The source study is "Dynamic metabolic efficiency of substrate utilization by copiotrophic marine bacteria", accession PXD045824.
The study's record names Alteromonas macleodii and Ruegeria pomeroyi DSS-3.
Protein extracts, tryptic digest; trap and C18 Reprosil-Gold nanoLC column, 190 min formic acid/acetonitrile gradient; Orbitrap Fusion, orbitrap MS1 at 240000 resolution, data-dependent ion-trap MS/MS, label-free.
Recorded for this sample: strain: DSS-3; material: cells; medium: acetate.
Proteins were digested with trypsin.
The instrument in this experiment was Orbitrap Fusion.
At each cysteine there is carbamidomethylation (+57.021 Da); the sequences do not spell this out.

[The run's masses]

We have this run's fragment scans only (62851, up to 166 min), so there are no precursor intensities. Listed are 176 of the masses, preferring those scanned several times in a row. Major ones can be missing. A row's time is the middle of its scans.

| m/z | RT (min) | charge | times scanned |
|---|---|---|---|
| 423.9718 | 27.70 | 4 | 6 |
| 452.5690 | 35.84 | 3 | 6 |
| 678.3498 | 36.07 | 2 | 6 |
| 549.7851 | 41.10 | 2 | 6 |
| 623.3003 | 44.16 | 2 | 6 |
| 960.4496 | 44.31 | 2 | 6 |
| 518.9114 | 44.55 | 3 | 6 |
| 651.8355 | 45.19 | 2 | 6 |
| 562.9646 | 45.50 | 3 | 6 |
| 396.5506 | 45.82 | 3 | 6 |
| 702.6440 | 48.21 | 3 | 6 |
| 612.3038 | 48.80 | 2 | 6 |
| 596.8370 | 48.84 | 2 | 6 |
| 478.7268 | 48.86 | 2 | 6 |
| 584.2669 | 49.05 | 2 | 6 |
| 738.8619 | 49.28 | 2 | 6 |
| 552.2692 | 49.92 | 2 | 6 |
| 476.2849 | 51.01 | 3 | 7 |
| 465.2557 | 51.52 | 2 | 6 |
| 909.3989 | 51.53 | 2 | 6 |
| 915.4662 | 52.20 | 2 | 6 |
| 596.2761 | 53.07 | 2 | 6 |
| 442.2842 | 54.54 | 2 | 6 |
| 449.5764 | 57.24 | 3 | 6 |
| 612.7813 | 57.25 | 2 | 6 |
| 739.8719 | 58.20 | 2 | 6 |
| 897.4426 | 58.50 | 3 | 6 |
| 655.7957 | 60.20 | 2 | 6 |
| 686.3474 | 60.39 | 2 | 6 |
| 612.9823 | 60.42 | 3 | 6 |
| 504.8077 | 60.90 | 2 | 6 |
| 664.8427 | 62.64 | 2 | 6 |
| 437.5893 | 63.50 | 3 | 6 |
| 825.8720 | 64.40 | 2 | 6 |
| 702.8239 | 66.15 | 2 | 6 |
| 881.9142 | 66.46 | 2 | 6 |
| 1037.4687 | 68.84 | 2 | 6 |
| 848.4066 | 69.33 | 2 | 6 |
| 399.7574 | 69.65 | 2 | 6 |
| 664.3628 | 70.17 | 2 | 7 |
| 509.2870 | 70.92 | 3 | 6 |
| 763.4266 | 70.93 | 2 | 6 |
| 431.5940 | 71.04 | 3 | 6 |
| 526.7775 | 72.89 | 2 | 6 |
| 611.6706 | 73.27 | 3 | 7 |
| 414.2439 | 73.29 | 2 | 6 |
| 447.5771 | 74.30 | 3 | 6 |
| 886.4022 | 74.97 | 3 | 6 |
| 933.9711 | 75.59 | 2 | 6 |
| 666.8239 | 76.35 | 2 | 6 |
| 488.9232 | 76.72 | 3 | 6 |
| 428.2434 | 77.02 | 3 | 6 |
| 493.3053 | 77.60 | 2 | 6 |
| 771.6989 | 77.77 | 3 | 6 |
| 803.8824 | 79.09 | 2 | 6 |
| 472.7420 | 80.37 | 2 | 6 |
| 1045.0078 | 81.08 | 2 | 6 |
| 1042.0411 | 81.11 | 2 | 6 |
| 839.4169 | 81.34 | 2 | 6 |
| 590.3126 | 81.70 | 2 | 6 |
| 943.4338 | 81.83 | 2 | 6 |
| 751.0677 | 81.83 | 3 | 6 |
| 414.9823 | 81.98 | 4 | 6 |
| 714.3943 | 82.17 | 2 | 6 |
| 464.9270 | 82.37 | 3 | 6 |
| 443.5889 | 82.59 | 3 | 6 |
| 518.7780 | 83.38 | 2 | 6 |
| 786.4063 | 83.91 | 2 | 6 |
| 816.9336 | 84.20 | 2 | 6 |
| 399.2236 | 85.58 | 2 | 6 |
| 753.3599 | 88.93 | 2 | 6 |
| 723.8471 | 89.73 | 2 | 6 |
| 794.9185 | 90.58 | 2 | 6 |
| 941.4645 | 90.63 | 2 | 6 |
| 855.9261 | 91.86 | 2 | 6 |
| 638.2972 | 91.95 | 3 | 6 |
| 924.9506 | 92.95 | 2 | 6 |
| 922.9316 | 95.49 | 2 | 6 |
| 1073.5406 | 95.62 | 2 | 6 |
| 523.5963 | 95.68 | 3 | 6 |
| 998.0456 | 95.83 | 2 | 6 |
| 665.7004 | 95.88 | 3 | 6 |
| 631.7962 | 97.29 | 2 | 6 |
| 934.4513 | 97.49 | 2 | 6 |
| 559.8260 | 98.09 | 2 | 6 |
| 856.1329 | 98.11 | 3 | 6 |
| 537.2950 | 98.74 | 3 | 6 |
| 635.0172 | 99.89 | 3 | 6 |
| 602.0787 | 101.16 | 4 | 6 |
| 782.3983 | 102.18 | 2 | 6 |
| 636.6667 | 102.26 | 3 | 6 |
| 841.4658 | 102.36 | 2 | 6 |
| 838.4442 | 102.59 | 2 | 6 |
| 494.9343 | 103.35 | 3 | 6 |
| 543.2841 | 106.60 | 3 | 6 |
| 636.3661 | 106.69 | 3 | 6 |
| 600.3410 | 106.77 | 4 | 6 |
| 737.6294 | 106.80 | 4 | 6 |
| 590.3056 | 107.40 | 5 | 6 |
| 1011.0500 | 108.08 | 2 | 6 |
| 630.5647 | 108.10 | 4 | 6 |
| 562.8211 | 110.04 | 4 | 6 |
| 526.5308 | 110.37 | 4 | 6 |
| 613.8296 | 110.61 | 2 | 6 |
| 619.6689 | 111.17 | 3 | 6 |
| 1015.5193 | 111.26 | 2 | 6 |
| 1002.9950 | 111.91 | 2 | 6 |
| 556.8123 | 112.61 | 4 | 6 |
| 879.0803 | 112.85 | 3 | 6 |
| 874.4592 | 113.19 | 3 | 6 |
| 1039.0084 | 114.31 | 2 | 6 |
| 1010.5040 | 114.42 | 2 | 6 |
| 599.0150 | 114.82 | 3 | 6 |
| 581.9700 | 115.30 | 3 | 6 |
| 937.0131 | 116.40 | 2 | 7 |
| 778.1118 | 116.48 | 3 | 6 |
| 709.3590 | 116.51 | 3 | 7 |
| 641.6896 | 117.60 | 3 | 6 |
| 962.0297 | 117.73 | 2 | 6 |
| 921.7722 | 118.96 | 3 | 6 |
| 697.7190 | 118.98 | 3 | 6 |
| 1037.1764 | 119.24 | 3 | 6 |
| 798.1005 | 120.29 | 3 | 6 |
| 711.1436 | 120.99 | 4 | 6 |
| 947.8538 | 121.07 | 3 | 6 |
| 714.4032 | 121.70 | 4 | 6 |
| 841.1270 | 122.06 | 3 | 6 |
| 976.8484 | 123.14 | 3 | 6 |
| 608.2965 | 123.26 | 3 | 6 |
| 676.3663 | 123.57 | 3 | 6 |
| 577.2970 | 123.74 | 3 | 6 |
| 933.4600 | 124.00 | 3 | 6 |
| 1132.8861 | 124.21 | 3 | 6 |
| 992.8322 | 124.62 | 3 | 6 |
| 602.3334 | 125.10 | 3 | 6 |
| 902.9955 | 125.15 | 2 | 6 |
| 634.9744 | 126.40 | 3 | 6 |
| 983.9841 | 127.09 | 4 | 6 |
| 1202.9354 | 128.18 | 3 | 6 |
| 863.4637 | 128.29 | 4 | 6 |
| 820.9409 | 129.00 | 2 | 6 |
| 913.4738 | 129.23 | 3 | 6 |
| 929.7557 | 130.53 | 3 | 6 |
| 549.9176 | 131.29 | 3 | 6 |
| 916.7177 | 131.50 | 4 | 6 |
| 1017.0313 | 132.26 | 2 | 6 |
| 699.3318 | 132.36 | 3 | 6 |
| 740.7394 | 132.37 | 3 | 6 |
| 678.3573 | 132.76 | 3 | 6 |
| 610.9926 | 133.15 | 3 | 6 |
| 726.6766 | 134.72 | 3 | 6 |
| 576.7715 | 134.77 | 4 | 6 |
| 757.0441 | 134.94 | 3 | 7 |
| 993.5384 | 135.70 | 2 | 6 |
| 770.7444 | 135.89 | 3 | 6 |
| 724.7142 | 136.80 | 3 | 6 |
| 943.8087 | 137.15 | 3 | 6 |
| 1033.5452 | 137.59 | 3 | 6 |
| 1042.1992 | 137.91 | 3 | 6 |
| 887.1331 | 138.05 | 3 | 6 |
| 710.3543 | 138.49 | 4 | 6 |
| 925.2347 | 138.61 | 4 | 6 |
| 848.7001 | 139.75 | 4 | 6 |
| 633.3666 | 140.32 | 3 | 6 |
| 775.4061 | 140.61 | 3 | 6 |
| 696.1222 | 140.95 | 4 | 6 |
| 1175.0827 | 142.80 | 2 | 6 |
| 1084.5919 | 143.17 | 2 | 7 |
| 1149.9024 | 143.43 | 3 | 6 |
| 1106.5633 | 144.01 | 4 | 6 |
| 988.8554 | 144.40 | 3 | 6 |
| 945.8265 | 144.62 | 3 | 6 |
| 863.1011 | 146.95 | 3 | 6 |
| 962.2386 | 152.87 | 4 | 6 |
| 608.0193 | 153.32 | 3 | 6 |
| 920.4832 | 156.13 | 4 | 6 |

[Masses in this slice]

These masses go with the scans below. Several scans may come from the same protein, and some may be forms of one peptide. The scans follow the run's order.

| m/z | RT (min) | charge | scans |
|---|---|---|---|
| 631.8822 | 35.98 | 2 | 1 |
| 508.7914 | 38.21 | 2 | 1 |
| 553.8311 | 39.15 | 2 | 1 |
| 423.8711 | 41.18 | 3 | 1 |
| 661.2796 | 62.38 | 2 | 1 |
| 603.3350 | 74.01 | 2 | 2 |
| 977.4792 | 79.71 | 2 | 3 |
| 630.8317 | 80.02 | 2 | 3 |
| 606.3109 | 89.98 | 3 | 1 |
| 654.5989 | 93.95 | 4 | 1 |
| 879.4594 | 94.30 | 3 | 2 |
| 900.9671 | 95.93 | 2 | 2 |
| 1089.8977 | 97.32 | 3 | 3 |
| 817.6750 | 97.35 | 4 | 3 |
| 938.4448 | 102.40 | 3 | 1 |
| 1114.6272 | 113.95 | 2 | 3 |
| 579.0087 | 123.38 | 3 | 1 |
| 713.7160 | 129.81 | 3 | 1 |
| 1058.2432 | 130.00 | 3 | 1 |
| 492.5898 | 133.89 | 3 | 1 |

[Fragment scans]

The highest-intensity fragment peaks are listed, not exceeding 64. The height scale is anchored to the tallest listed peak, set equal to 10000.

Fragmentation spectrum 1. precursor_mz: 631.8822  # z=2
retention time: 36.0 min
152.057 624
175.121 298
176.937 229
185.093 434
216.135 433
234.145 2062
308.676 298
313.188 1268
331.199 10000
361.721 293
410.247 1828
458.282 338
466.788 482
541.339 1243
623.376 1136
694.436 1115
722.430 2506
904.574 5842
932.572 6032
Top hit: RKPATPAPLPSK (90%)
Source protein: Uncharacterized protein (SPO1352a, V5V0J8)
Peak annotations:
234.145 → y2
331.199 → y3
541.339 → y5
722.430 → b7
361.721 → b7^2
410.247 → b8^2
932.572 → b9
466.788 → b9^2
216.135 → y2-H2O
313.188 → y3-H2O
694.436 → a7
904.574 → a9
623.376 → prec-NH3^2
185.093 → PS internal

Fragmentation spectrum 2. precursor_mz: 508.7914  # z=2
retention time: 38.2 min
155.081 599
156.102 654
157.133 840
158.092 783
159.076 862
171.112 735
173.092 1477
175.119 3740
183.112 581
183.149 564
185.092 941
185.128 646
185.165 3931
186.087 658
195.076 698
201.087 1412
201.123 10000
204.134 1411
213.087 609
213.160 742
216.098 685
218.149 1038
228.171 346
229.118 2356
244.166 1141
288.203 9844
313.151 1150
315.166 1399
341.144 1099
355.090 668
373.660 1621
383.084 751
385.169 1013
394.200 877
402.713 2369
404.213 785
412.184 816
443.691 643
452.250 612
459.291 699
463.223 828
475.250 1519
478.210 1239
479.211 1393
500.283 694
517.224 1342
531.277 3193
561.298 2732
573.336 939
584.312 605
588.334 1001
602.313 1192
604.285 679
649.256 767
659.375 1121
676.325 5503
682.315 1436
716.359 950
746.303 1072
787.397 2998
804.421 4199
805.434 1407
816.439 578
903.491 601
Top hit: LVKDASDIR (99%)
Source protein: Lipid-A-disaccharide synthase (lpxB, Q5LSU1)
Peak annotations:
175.119 → y1
288.203 → y2
561.298 → y5
676.325 → y6
804.421 → y7
402.713 → y7^2
903.491 → y8
452.250 → y8^2
213.160 → b2
158.092 → y1-NH3
787.397 → y7-NH3
394.200 → y7-NH3^2
185.165 → a2
315.166 → KDA internal
Probably co-isolated: ETGAALAAEGK (2+, m/z 509.26): y2 204.134, y4 404.213, y5 475.250, y6 588.334, y7 659.375

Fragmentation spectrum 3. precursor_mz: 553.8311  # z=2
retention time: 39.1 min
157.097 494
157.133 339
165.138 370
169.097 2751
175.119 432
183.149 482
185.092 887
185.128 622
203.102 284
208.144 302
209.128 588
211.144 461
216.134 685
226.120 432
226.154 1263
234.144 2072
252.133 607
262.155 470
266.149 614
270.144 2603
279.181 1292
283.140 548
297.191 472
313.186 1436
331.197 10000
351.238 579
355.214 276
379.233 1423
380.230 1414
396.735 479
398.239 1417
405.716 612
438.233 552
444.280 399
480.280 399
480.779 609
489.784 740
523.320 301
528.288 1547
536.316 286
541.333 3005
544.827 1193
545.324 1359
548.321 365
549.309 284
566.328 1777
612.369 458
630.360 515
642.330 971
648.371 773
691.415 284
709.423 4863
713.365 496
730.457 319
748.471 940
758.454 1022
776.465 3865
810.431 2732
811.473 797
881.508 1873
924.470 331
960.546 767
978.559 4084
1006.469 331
Relative to scan 1, this peptide measures about 156.10 Da lighter. Recurring here: that scan's y2, y3 and y5. Moved by the same mass: that scan's b7 to 566.328 (b6 here), b9 to 776.465 (b8 here).
Top hit: KPATPAPLPSK (99%)
Source protein: Uncharacterized protein (SPO1352a, V5V0J8)
Peak annotations:
234.144 → y2
331.197 → y3
444.280 → y4
541.333 → y5
612.369 → y6
709.423 → y7
355.214 → y7^2
881.508 → y9
978.559 → y10
489.784 → y10^2
226.154 → b2
297.191 → b3
398.239 → b4
566.328 → b6
776.465 → b8
960.546 → b10
480.779 → b10^2
216.134 → y2-H2O
313.186 → y3-H2O
523.320 → y5-H2O
691.415 → y7-H2O
396.735 → y8-H2O^2
208.144 → b2-H2O
209.128 → b2-NH3
279.181 → b3-H2O
380.230 → b4-H2O
548.321 → b6-H2O
758.454 → b8-H2O
748.471 → a8
544.827 → prec-H2O^2
157.097 → PS-CO internal
169.097 → PA internal
183.149 → PL-CO internal
185.092 → PS internal
211.144 → PL internal
252.133 → PAT-H2O internal
266.149 → PAP internal
270.144 → PAT internal
379.233 → PAPL internal
438.233 → PATPA internal
545.324 → prec-H2O^2 M+1

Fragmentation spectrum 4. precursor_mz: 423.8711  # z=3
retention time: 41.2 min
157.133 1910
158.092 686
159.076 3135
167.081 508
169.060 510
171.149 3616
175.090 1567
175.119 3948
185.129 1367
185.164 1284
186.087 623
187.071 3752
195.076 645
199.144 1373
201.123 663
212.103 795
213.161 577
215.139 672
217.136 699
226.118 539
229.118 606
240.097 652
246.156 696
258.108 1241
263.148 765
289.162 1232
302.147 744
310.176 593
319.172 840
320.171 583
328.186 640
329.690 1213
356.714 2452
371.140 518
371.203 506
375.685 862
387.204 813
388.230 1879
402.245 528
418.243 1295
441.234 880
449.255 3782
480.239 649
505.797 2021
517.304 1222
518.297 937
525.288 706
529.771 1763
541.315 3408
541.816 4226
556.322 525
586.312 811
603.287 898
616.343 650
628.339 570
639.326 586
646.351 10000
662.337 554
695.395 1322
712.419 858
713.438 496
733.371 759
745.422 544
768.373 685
Top hit: QEMLENHVNR (99%)
Source protein: Xylose isomerase (xylA, Q5LV46)
Peak annotations:
175.119 → y1
289.162 → y2
388.230 → y3
525.288 → y4
263.148 → y4^2
639.326 → y5
320.171 → y5^2
768.373 → y6
441.234 → y7^2
258.108 → b2
158.092 → y1-NH3
371.203 → y3-NH3
375.685 → y6-H2O^2
240.097 → b2-H2O
371.140 → b3-H2O
Probably co-isolated: VVEVVSGR (2+, m/z 422.75): b2 199.144, y3 319.172, b3 328.186, y4 418.243, y6 646.351, y7 745.422

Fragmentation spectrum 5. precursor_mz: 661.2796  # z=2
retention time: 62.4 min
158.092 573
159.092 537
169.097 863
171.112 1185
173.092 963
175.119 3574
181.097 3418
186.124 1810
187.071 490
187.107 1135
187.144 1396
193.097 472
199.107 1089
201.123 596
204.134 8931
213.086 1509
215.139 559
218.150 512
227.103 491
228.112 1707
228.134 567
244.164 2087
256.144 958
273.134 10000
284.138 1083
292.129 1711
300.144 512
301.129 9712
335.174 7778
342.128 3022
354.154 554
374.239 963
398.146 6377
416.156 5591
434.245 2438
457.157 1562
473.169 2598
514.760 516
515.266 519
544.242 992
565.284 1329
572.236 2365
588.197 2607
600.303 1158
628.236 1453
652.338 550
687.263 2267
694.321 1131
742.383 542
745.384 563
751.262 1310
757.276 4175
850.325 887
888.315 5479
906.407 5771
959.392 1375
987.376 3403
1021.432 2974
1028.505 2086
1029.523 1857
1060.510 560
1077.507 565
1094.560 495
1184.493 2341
Top hit: HYDPDEMVMGK (99%)
Source protein: Xylose isomerase (xylA, Q5LV46)
Peak annotations:
204.134 → y2
335.174 → y3
434.245 → y4
565.284 → y5
694.321 → y6
906.407 → y8
1021.432 → y9
1184.493 → y10
301.129 → b2
416.156 → b3
628.236 → b5
757.276 → b6
888.315 → b7
186.124 → y2-H2O
187.107 → y2-NH3
398.146 → b3-H2O
273.134 → a2
213.086 → DP internal
342.128 → PDE internal
457.157 → DPDE internal
473.169 → PDEM internal
572.236 → PDEMV internal

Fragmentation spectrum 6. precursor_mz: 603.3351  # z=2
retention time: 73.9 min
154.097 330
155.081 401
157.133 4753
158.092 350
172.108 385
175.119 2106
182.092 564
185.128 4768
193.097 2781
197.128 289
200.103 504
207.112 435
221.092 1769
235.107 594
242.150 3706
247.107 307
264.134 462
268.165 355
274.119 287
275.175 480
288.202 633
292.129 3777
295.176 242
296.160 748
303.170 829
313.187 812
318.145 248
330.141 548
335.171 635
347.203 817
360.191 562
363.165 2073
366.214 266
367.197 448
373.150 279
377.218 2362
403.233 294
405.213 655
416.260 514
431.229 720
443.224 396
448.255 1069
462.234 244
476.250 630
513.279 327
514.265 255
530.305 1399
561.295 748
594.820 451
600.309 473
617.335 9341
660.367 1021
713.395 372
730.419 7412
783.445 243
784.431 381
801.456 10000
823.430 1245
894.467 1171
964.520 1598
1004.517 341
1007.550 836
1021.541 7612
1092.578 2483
Top hit: LAGYAISNQLR (99%)
Source protein: Uncharacterized protein (SPO1352a, V5V0J8)
Peak annotations:
175.119 → y1
288.202 → y2
416.260 → y3
530.305 → y4
617.335 → y5
730.419 → y6
801.456 → y7
964.520 → y8
1021.541 → y9
1092.578 → y10
185.128 → b2
242.150 → b3
405.213 → b4
476.250 → b5
158.092 → y1-NH3
513.279 → y4-NH3
600.309 → y5-NH3
713.395 → y6-NH3
783.445 → y7-H2O
784.431 → y7-NH3
1004.517 → y9-NH3
157.133 → a2
377.218 → a4
448.255 → a5
594.820 → prec-NH3^2
193.097 → GY-CO internal
207.112 → YA-CO internal
221.092 → GY internal
235.107 → YA internal
292.129 → AGY internal
330.141 → SNQ internal
363.165 → AGYA internal
443.224 → ISNQ internal

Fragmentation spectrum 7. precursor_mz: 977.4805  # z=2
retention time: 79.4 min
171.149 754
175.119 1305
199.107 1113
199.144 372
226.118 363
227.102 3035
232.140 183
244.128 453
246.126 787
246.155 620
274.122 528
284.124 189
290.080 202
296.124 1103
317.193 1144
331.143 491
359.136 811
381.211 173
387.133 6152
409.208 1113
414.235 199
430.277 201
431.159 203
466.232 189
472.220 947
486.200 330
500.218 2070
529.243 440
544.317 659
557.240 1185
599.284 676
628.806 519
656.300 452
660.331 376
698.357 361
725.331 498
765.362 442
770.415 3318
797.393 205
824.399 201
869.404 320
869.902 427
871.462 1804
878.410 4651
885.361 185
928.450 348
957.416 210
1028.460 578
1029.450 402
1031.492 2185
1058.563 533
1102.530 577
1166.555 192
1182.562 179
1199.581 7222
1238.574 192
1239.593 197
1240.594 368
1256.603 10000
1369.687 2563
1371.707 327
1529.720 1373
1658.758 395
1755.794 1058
Top hit: VVPECLGPACTPENIAAR (99%)
Source protein: Lipid-A-disaccharide synthase (lpxB, Q5LSU1)
Peak annotations:
175.119 → y1
246.155 → y2
317.193 → y3
430.277 → y4
544.317 → y5
770.415 → y7
871.462 → y8
1031.492 → y9
1102.530 → y10
1199.581 → y11
1256.603 → y12
628.806 → y12^2
1369.687 → y13
1529.720 → y14
765.362 → y14^2
1658.758 → y15
878.410 → y16^2
199.144 → b2
698.357 → b6
1182.562 → y11-NH3
869.404 → y16-H2O^2
869.902 → y16-NH3^2
171.149 → a2
199.107 → TP internal
226.118 → GPA internal
227.102 → PE internal
246.126 → CL-CO internal
274.122 → CL internal
290.080 → EC internal
331.143 → CLG internal
359.136 → CTP internal
387.133 → PEC internal
486.200 → VPEC internal
500.218 → PECL internal
557.240 → PECLG internal

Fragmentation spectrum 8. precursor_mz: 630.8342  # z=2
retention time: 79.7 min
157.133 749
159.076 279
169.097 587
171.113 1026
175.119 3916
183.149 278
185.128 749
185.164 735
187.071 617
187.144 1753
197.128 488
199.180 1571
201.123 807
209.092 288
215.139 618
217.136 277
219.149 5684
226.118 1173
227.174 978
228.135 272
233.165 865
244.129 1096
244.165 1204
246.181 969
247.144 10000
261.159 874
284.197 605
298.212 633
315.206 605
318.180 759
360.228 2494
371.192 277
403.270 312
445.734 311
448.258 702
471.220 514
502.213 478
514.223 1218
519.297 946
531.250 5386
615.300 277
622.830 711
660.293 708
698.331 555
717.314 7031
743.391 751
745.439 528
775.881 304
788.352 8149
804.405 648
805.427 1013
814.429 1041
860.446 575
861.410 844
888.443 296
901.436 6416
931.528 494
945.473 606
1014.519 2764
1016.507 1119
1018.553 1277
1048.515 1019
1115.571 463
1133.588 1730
Top hit: VFILAGEPSGDR (99%)
Source protein: Lipid-A-disaccharide synthase (lpxB, Q5LSU1)
Peak annotations:
175.119 → y1
531.250 → y5
660.293 → y6
717.314 → y7
788.352 → y8
901.436 → y9
1014.519 → y10
247.144 → b2
360.228 → b3
514.223 → y5-NH3
219.149 → a2
157.133 → LA-CO internal
159.076 → GE-CO internal
185.128 → LA internal
187.071 → GE internal
199.180 → IL-CO internal
227.174 → IL internal
233.165 → FI-CO internal
261.159 → FI internal
298.212 → ILA internal
371.192 → LAGE internal

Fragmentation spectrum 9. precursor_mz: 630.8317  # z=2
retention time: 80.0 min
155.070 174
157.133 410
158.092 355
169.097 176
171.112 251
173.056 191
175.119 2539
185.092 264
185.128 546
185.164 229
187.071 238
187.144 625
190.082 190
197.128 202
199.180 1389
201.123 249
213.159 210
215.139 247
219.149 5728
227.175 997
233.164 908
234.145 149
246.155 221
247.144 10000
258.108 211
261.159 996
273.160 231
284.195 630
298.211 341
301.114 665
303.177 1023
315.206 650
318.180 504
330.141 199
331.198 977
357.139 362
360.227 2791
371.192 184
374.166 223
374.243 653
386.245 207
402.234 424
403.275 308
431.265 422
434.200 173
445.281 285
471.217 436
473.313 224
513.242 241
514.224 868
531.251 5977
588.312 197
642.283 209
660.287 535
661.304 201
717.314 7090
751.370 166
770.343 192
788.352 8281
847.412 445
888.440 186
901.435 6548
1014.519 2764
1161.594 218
Same precursor as scan 8 and at about the same time. The peaks in common include that scan's b3, y1, y5, y6, y7, y8, y9 and y10.
Top hit: VFILAGEPSGDR (99%)
Source protein: Lipid-A-disaccharide synthase (lpxB, Q5LSU1)
Peak annotations:
175.119 → y1
434.200 → y4
531.251 → y5
660.287 → y6
717.314 → y7
788.352 → y8
901.435 → y9
1014.519 → y10
1161.594 → y11
247.144 → b2
360.227 → b3
473.313 → b4
158.092 → y1-NH3
330.141 → y3-NH3
513.242 → y5-H2O
514.224 → y5-NH3
642.283 → y6-H2O
770.343 → y8-H2O
219.149 → a2
157.133 → LA-CO internal
173.056 → GD internal
185.092 → PS internal
185.128 → LA internal
187.071 → GE internal
199.180 → IL-CO internal
227.175 → IL internal
233.164 → FI-CO internal
258.108 → AGE internal
261.159 → FI internal
298.211 → ILA internal
357.139 → PSGD internal
371.192 → LAGE internal
374.243 → FIL internal
445.281 → FILA internal

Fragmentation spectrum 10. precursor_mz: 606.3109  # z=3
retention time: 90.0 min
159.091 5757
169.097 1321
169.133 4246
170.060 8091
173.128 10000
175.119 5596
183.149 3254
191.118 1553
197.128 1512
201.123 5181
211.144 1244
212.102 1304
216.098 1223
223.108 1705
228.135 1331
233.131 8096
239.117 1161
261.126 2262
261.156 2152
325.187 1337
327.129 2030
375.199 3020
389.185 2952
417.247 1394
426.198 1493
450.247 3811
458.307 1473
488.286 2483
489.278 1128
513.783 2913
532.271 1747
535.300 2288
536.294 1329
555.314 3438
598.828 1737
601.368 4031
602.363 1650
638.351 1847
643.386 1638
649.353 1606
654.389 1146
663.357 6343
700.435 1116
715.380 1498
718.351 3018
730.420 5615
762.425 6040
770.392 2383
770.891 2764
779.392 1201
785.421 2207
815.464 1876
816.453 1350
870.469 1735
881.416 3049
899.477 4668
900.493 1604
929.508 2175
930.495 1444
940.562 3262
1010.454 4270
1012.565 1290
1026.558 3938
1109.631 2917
Top hit: M[Oxidation]LQMTSPLHVQAAAFR (98%)
Source protein: Uncharacterized protein (SPO1352a, V5V0J8)
Peak annotations:
175.119 → y1
535.300 → y5
663.357 → y6
762.425 → y7
899.477 → y8
450.247 → y8^2
1012.565 → y9
555.314 → y10^2
598.828 → y11^2
649.353 → y12^2
261.126 → b2
389.185 → b3
770.392 → y14-NH3^2
197.128 → b2-CH4SO
325.187 → b3-CH4SO
233.131 → a2
770.891 → y14-NH3^2 M+1

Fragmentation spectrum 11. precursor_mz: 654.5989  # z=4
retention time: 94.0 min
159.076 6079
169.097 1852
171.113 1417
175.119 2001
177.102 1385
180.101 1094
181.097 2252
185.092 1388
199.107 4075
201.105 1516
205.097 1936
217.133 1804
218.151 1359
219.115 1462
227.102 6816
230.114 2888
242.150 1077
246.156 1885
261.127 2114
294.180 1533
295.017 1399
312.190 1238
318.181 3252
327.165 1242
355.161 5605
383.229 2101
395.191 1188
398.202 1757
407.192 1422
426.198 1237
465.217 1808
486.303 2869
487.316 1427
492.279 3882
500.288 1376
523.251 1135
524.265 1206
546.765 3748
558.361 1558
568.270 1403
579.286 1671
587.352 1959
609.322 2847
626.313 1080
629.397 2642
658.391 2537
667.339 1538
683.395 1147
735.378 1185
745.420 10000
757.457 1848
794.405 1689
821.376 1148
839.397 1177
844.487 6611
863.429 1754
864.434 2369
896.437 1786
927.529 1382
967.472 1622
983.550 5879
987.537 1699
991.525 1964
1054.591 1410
Top hit: SAAPAPEQSLAPEPTLAPEQAAAVVAK via the M+1 peak (99%)
Source protein: Uncharacterized protein (SPO1352a, V5V0J8)
Peak annotations:
218.151 → y2
558.361 → y6
629.397 → y7
757.457 → y8
983.550 → y10
492.279 → y10^2
1054.591 → y11
683.395 → y14^2
159.076 → b2
230.114 → b3
327.165 → b4
398.202 → b5
839.397 → b9
987.537 → y20-NH3^2
821.376 → b9-H2O
242.150 → AAV internal
294.180 → PTL-H2O internal
312.190 → PTL internal
355.161 → PEQ internal
383.229 → PTLA internal
395.191 → PAPE internal
426.198 → APEQ internal
523.251 → PAPEQ internal
568.270 → PEQAAA internal
609.322 → PEPTLA internal
626.313 → PEQSLA internal

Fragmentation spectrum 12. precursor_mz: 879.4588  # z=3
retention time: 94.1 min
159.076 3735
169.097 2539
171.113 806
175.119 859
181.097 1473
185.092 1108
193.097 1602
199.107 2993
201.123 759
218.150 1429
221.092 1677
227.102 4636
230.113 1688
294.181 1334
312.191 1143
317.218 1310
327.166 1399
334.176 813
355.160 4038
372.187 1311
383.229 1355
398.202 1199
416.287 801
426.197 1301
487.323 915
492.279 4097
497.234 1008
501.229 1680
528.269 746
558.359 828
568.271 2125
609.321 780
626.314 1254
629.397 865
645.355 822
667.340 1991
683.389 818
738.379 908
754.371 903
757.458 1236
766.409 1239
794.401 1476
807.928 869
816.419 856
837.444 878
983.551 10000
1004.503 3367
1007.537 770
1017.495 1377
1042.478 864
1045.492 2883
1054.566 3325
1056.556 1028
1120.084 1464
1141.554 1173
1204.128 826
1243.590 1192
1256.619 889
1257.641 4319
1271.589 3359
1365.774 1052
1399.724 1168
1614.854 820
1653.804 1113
Top hit: SAAPAPEQSLAPEPTLAPEQAAAVVAK with a sodium ion in place of a proton (+21.982 Da); the site is not settled (90%)
Source protein: Uncharacterized protein (SPO1352a, V5V0J8)
Peak annotations:
218.150 → y2
317.218 → y3
416.287 → y4
487.323 → y5
558.359 → y6
629.397 → y7
757.458 → y8
983.551 → y10
492.279 → y10^2
1365.774 → y14
683.389 → y14^2
1120.084 → y22^2
1204.128 → y24^2
159.076 → b2
230.113 → b3
327.166 → b4
398.202 → b5
1271.589 → b13
1653.804 → b17
201.123 → y2-NH3
1243.590 → a13
294.181 → PTL-H2O internal
312.191 → PTL internal
355.160 → PEQ internal
383.229 → PTLA internal
426.197 → APEQ internal
497.234 → PEQAA internal
568.271 → PEQAAA internal
609.321 → PTLAPE internal
626.314 → PEQSLA internal

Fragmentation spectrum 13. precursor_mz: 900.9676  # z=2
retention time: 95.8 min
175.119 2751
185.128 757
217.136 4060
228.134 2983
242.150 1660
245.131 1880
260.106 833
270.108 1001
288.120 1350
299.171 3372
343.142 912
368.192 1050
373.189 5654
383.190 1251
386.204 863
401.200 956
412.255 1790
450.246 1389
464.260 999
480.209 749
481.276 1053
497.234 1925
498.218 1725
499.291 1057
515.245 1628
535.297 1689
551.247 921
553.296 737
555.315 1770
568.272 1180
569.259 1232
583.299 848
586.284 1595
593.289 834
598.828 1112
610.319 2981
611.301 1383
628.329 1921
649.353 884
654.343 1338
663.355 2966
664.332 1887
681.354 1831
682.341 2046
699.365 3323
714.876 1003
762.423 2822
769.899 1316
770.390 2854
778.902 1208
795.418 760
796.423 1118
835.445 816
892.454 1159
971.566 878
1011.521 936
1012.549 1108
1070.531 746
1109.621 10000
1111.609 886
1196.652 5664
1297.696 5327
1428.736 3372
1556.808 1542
Relative to scan 10, this peptide measures about 15.99 Da lighter. Recurring here: scan 10's y1, y5, y6, y7, y8^2, y10^2, y11^2 and y12^2. Shifted by that mass: scan 10's b2 to 245.131, b3 to 373.189.
Top hit: MLQMTSPLHVQAAAFR (99%)
Source protein: Uncharacterized protein (SPO1352a, V5V0J8)
Peak annotations:
175.119 → y1
464.260 → y4
535.297 → y5
663.355 → y6
762.423 → y7
450.246 → y8^2
1109.621 → y10
555.315 → y10^2
1196.652 → y11
598.828 → y11^2
1297.696 → y12
649.353 → y12^2
1428.736 → y13
714.876 → y13^2
1556.808 → y14
778.902 → y14^2
835.445 → y15^2
245.131 → b2
373.189 → b3
769.899 → y14-H2O^2
770.390 → y14-NH3^2
217.136 → a2
892.454 → prec-NH3^2
228.134 → VQ internal
242.150 → LQ internal
260.106 → QM internal
299.171 → VQA internal

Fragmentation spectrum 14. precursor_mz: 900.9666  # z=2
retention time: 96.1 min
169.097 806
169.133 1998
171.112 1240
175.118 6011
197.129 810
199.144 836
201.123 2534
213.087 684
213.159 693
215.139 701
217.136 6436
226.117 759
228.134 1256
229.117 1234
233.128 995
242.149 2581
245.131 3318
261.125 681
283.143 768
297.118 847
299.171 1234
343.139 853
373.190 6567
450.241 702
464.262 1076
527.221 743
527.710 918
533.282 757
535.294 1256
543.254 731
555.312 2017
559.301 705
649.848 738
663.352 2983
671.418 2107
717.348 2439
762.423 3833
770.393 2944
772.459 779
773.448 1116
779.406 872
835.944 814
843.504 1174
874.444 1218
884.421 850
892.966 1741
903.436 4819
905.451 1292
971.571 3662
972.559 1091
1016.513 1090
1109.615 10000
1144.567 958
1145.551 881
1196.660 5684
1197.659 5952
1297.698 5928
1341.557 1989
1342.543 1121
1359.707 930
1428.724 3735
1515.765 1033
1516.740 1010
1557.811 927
The same precursor as scan 13 and at about the same time. The peaks in common include that scan's y6, y7, y8^2, y10, y10^2, y11, y12 and y13.
Top hit: MLQMTSPLHVQAAAFR (99%)
Source protein: Uncharacterized protein (SPO1352a, V5V0J8)
Peak annotations:
175.118 → y1
464.262 → y4
535.294 → y5
663.352 → y6
762.423 → y7
450.241 → y8^2
1109.615 → y10
555.312 → y10^2
1196.660 → y11
1297.698 → y12
1428.724 → y13
245.131 → b2
373.190 → b3
770.393 → y14-NH3^2
884.421 → b8-H2O
217.136 → a2
228.134 → VQ internal
242.149 → LQ internal
299.171 → VQA internal
1197.659 → y11 M+1
Probably co-isolated: DIEANLQIGPTDAGMVR (2+, m/z 900.45): b2 229.117, y5 533.282, y9 903.436, y10 1016.513, y11 1144.567

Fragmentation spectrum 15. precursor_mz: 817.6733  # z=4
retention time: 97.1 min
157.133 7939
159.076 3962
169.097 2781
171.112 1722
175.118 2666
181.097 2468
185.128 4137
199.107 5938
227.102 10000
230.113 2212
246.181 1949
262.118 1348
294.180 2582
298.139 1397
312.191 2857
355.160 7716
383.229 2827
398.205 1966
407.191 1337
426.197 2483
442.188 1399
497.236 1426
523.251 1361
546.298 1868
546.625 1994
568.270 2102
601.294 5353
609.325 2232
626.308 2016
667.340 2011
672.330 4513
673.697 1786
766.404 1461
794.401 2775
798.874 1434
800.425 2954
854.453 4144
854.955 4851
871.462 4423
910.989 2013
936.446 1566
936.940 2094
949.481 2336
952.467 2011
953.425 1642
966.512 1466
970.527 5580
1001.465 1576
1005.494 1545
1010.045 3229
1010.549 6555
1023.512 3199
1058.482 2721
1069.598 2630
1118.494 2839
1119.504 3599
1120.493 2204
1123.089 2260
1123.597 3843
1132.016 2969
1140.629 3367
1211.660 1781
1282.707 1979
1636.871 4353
Relative to scan 12, the neutral mass is about 631.31 Da heavier. The peaks in common include scan 12's b2, b3 and b5.
Top hit: SAAPAPEQSLAPEPTLAPEQAAAVVAKAPEAER (99%)
Source protein: Uncharacterized protein (SPO1352a, V5V0J8)
Peak annotations:
175.118 → y1
601.294 → y5
672.330 → y6
800.425 → y7
871.462 → y8
970.527 → y9
1069.598 → y10
1140.629 → y11
1211.660 → y12
1282.707 → y13
1636.871 → y16
546.298 → y16^3
854.453 → y17^2
910.989 → y18^2
1010.045 → y20^2
673.697 → y20^3
1123.089 → y22^2
159.076 → b2
230.113 → b3
398.205 → b5
952.467 → b10
1023.512 → b11
1123.597 → y11-NH3
1005.494 → b11-H2O
294.180 → PTL-H2O internal
298.139 → APE internal
312.191 → PTL internal
355.160 → PEQ internal
383.229 → PTLA internal
426.197 → APEQ internal
497.236 → PEQAA internal
523.251 → PAPEQ internal
568.270 → PEQAAA internal
609.325 → PEPTLA internal
626.308 → PEQSLA internal
854.955 → y17^2 M+1
1010.549 → y20^2 M+1

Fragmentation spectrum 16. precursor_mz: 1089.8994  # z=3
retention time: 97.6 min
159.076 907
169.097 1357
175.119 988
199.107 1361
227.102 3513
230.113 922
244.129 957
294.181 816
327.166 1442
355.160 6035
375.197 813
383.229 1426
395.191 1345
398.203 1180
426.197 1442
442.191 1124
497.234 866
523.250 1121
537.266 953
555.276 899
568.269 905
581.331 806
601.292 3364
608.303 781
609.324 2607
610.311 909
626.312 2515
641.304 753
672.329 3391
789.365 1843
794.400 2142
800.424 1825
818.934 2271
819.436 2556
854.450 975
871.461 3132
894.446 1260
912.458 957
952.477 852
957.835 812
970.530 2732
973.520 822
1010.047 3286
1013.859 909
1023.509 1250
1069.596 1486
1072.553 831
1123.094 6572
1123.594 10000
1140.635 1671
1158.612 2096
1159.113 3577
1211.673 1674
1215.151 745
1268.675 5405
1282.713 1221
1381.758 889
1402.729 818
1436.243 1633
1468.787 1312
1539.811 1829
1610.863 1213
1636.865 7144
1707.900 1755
The same neutral mass as scan 15, at another charge. The peaks in common include that scan's y10, y11, y12, y13, y16, y17^2, y20^2 and y22^2.
Top hit: SAAPAPEQSLAPEPTLAPEQAAAVVAKAPEAER (99%)
Source protein: Uncharacterized protein (SPO1352a, V5V0J8)
Peak annotations:
175.119 → y1
375.197 → y3
601.292 → y5
672.329 → y6
800.424 → y7
871.461 → y8
970.530 → y9
1069.596 → y10
1140.635 → y11
1211.673 → y12
1282.713 → y13
1539.811 → y15
1636.865 → y16
818.934 → y16^2
1707.900 → y17
854.450 → y17^2
1010.047 → y20^2
1123.094 → y22^2
1158.612 → y23^2
1215.151 → y24^2
159.076 → b2
230.113 → b3
327.166 → b4
398.203 → b5
952.477 → b10
1023.509 → b11
169.097 → AP internal
199.107 → PT internal
227.102 → PE internal
355.160 → PEQ internal
383.229 → PTLA internal
395.191 → PAPE internal
426.197 → APEQ internal
442.191 → PEQS internal
497.234 → PEQAA internal
523.250 → PAPEQ internal
555.276 → PEQSL internal
568.269 → PEQAAA internal
609.324 → PEPTLA internal
626.312 → PEQSLA internal
819.436 → y16^2 M+1
1123.594 → y22^2 M+1
1159.113 → y23^2 M+1
Probably co-isolated: SFPTHAASLPVGLIPNCAATR (2+, m/z 1090.57): b6 641.304, y7 789.365, b9 912.458, y10 1072.553, y12 1268.675, y13 1381.758, y14 1468.787, y16 1610.863

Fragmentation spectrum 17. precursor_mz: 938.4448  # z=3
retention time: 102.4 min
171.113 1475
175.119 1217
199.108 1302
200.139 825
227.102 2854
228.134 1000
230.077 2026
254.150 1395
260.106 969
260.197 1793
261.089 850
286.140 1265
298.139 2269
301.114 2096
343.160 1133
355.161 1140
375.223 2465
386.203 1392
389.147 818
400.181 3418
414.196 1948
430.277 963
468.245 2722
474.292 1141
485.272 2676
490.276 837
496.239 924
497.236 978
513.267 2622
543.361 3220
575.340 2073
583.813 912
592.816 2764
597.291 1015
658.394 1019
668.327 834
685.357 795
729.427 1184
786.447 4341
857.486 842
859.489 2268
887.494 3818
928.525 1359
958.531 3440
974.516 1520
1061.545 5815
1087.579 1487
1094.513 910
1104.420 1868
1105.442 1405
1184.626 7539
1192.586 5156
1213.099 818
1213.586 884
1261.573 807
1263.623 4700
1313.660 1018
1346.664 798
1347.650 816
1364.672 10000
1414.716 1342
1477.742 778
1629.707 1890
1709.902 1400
Top hit: AGMECDFVGHPVVTEPEATGADIAALR (99%)
Source protein: Lipid-A-disaccharide synthase (lpxB, Q5LSU1)
Peak annotations:
175.119 → y1
430.277 → y4
543.361 → y5
658.394 → y6
729.427 → y7
786.447 → y8
887.494 → y9
958.531 → y10
1087.579 → y11
1184.626 → y12
592.816 → y12^2
1313.660 → y13
1414.716 → y14
1709.902 → y17
1213.099 → y23^2
260.106 → b3
389.147 → b4
1104.420 → b10
1629.707 → b15
583.813 → y12-H2O^2
298.139 → PEA internal
Probably co-isolated: VADNITAMSDGNLTVDLK (2+, m/z 938.97): b2 171.113, y2 260.197, b3 286.140, y3 375.223, b4 400.181, y4 474.292, b5 513.267, y5 575.340, y8 859.489, y9 974.516, y10 1061.545, y11 1192.586, y12 1263.623, y13 1364.672

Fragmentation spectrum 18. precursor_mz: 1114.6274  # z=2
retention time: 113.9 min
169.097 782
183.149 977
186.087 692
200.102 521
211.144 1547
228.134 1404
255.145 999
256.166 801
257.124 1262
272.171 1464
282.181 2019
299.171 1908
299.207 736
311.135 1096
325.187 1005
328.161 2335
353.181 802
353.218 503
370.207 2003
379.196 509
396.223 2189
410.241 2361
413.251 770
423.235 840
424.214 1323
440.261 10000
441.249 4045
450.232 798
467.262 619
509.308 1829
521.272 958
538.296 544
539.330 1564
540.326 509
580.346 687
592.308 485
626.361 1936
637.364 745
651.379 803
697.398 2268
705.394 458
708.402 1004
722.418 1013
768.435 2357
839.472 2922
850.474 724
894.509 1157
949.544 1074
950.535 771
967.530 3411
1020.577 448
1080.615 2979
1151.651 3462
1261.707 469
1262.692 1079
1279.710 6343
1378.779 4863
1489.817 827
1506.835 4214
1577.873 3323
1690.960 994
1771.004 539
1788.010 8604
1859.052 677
Top hit: AALNAPLAQVQALQAAASVPAPR (99%)
Source protein: Uncharacterized protein (SPO1352a, V5V0J8)
Peak annotations:
272.171 → y2
440.261 → y4
539.330 → y5
626.361 → y6
697.398 → y7
768.435 → y8
839.472 → y9
967.530 → y10
1080.615 → y11
1151.651 → y12
1279.710 → y13
1378.779 → y14
1506.835 → y15
1577.873 → y16
1690.960 → y17
1788.010 → y18
894.509 → y18^2
1859.052 → y19
256.166 → b3
370.207 → b4
441.249 → b5
538.296 → b6
651.379 → b7
722.418 → b8
850.474 → b9
949.544 → b10
255.145 → y2-NH3
1262.692 → y13-NH3
1489.817 → y15-NH3
353.181 → b4-NH3
423.235 → b5-H2O
424.214 → b5-NH3
521.272 → b6-NH3
705.394 → b8-NH3
413.251 → a5
169.097 → AP internal
183.149 → PL-CO internal
186.087 → NA internal
200.102 → AQ internal
211.144 → PL internal
228.134 → LN internal
282.181 → APL internal
299.171 → ALN internal
353.218 → APLA internal
396.223 → LNAP internal
410.241 → PLAQ internal
509.308 → PLAQV internal
637.364 → PLAQVQ internal

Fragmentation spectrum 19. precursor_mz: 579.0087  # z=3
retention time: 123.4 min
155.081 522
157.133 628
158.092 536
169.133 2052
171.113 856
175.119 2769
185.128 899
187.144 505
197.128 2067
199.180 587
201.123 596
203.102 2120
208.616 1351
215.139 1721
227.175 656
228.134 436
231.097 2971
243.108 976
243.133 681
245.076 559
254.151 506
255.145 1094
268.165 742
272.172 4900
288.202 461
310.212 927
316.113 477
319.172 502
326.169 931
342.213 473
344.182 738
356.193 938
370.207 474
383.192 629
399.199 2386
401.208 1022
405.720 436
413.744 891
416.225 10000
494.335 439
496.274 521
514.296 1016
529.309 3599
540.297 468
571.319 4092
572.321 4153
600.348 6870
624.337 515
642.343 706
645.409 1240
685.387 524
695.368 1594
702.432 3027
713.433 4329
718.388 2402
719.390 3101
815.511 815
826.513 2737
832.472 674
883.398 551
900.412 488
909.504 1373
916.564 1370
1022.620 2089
Top hit: TELGLGAAPVLLALPGSR (99%)
Source protein: Lipid-A-disaccharide synthase (lpxB, Q5LSU1)
Peak annotations:
175.119 → y1
319.172 → y3
416.225 → y4
208.616 → y4^2
529.309 → y5
600.348 → y6
713.433 → y7
826.513 → y8
231.097 → b2
344.182 → b3
642.343 → b7
909.504 → b10
158.092 → y1-NH3
399.199 → y4-NH3
326.169 → b3-H2O
383.192 → b4-H2O
496.274 → b5-H2O
624.337 → b7-H2O
695.368 → b8-H2O
203.102 → a2
155.081 → PG internal
157.133 → LA-CO internal
169.133 → PV-CO internal
171.113 → LG internal
185.128 → LA internal
197.128 → PV internal
199.180 → LL-CO internal
215.139 → EL-CO internal
227.175 → LL internal
228.134 → GLG internal
243.133 → EL internal
268.165 → APV internal
310.212 → PVL internal
494.335 → PVLLA internal

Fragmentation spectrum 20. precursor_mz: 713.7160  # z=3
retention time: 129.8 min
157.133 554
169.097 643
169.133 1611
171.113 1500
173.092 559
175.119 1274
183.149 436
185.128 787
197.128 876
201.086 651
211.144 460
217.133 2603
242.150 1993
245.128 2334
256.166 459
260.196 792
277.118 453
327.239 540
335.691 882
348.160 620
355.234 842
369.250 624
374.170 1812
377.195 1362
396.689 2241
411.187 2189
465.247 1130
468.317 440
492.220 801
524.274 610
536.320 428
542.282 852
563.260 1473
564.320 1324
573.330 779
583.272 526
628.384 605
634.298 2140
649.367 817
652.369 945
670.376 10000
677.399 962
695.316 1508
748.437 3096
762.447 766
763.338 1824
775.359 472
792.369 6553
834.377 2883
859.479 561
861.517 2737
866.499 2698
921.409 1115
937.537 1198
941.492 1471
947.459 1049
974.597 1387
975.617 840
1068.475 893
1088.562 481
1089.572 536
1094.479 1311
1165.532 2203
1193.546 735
Top hit: VIDHVLALLPFEPPYMER (99%)
Source protein: Lipid-A-disaccharide synthase (lpxB, Q5LSU1)
Peak annotations:
175.119 → y1
695.316 → y5
348.160 → y5^2
792.369 → y6
396.689 → y6^2
921.409 → y7
1068.475 → y8
1165.532 → y9
583.272 → y9^2
465.247 → b4
564.320 → b5
677.399 → b6
748.437 → b7
861.517 → b8
974.597 → b9
775.359 → y6-NH3
762.447 → b14-H2O^2
536.320 → a5
374.170 → PFE internal
Probably co-isolated: VAALLSGDVDFIAPVPPTDLK (3+, m/z 713.40): b2 171.113, b3 242.150, y2 260.196, b4 355.234, b5 468.317, y6 670.376, y8 866.499, y9 937.537, b10 941.492, b11 1088.562

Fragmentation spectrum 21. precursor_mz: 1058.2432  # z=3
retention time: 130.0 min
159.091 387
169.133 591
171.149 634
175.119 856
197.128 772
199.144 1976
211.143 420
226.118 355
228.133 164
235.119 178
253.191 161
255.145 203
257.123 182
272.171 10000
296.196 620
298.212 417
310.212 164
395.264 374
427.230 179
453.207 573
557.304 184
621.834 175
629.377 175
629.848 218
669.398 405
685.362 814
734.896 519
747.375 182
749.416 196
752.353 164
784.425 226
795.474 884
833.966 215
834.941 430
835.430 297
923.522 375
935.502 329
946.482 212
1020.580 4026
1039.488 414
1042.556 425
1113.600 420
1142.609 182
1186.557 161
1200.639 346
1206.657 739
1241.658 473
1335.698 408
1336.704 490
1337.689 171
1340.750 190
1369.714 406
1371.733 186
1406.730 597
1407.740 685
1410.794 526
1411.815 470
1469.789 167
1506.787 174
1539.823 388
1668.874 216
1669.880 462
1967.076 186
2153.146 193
Top hit: VVVPVVPHVADQ[Deamidated]VAQQVAEWPGAPVLVDPR (30%); else VVVPVVPHVADQVAQQVAEWPGAPVLVDPR via the M+1 peak (20%); else VVVPVVPHVADQVAQ[Deamidated]QVAEWPGAPVLVDPR (10%)
Source protein: Lipid-A-disaccharide synthase (lpxB, Q5LSU1), if the peptide is right
Peak annotations, taking the likeliest candidate:
175.119 → y1
272.171 → y2
795.474 → y7
923.522 → y9
1020.580 → y10
1206.657 → y11
1335.698 → y12
1406.730 → y13
199.144 → b2
298.212 → b3
395.264 → b4
1340.750 → b13
1539.823 → b15
1967.076 → b19
2153.146 → b20
255.145 → y2-NH3
171.149 → a2
169.133 → VP-CO internal
197.128 → VP internal
226.118 → PGA internal
228.133 → QV internal
235.119 → PH internal
257.123 → QQ internal
296.196 → VVP internal
310.212 → PVL internal
427.230 → VAQQ internal
629.377 → PVVPHV internal
159.091 → imm W
1336.704 → y12 M+1
1407.740 → y13 M+1

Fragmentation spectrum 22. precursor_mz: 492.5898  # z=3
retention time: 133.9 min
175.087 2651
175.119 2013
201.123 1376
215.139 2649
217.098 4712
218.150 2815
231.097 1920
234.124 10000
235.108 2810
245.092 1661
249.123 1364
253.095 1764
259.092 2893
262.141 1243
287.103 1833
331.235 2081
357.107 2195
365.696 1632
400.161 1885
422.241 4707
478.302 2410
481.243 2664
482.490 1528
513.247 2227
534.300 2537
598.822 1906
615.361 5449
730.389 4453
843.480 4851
Top hit: NFEEIIDHFLAK (99%)
Source protein: Xylose isomerase (xylA, Q5LV46)
Peak annotations:
218.150 → y2
331.235 → y3
478.302 → y4
615.361 → y5
730.389 → y6
365.696 → y6^2
843.480 → y7
422.241 → y7^2
201.123 → y2-NH3
534.300 → y9-H2O^2
598.822 → y10-H2O^2
245.092 → b2-NH3
234.124 → a2
231.097 → EE-CO internal
253.095 → DH internal
259.092 → EE internal
400.161 → DHF internal
513.247 → IDHF internal

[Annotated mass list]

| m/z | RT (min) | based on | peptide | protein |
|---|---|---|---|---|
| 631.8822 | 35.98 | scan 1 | RKPATPAPLPSK | Uncharacterized protein (V5V0J8) |
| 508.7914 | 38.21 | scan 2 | LVKDASDIR | lpxB |
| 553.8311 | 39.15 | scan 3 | KPATPAPLPSK | Uncharacterized protein (V5V0J8) |
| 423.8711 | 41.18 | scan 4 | QEMLENHVNR | xylA |
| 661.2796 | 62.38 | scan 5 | HYDPDEMVMGK | xylA |
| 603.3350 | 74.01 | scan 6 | LAGYAISNQLR | Uncharacterized protein (V5V0J8) |
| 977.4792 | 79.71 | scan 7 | VVPECLGPACTPENIAAR | lpxB |
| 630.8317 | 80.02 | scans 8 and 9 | VFILAGEPSGDR | lpxB |
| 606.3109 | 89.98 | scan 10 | M[Oxidation]LQMTSPLHVQAAAFR | Uncharacterized protein (V5V0J8) |
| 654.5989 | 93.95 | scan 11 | SAAPAPEQSLAPEPTLAPEQAAAVVAK via the M+1 peak | Uncharacterized protein (V5V0J8) |
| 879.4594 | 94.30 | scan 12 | SAAPAPEQSLAPEPTLAPEQAAAVVAK with a sodium ion in place of a proton (+21.982 Da) (unlocalised) | Uncharacterized protein (V5V0J8) |
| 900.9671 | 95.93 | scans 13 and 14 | MLQMTSPLHVQAAAFR | Uncharacterized protein (V5V0J8) |
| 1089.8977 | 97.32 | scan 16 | SAAPAPEQSLAPEPTLAPEQAAAVVAKAPEAER | Uncharacterized protein (V5V0J8) |
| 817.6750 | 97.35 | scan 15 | SAAPAPEQSLAPEPTLAPEQAAAVVAKAPEAER | Uncharacterized protein (V5V0J8) |
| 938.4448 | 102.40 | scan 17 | AGMECDFVGHPVVTEPEATGADIAALR | lpxB |
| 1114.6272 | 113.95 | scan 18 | AALNAPLAQVQALQAAASVPAPR | Uncharacterized protein (V5V0J8) |
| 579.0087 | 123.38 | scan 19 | TELGLGAAPVLLALPGSR | lpxB |
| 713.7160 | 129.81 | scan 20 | VIDHVLALLPFEPPYMER | lpxB |
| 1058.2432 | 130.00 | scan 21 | VVVPVVPHVADQ[Deamidated]VAQQVAEWPGAPVLVDPR (only a guess) | lpxB, if the peptide is right |
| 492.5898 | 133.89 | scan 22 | NFEEIIDHFLAK | xylA |

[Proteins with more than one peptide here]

- Scans 1, 3, 6, 10, 11, 12, 13, 14, 15, 16 and 18: 7 peptides of Uncharacterized protein (SPO1352a, V5V0J8). These scans cover residues 1-27, 35-57, 76-108 and 164-175 of its 181 residues.
- Scans 2, 7, 8, 9, 17, 19 and 20: 6 peptides of Lipid-A-disaccharide synthase (lpxB, Q5LSU1). These scans cover residues 19-30, 119-127, 150-212 and 341-358 of its 401 residues. Scan 21 may belong here too.
- Scans 4, 5 and 22: 3 peptides of Xylose isomerase (xylA, Q5LV46). These scans cover residues 26-36, 117-128 and 423-432 of its 434 residues.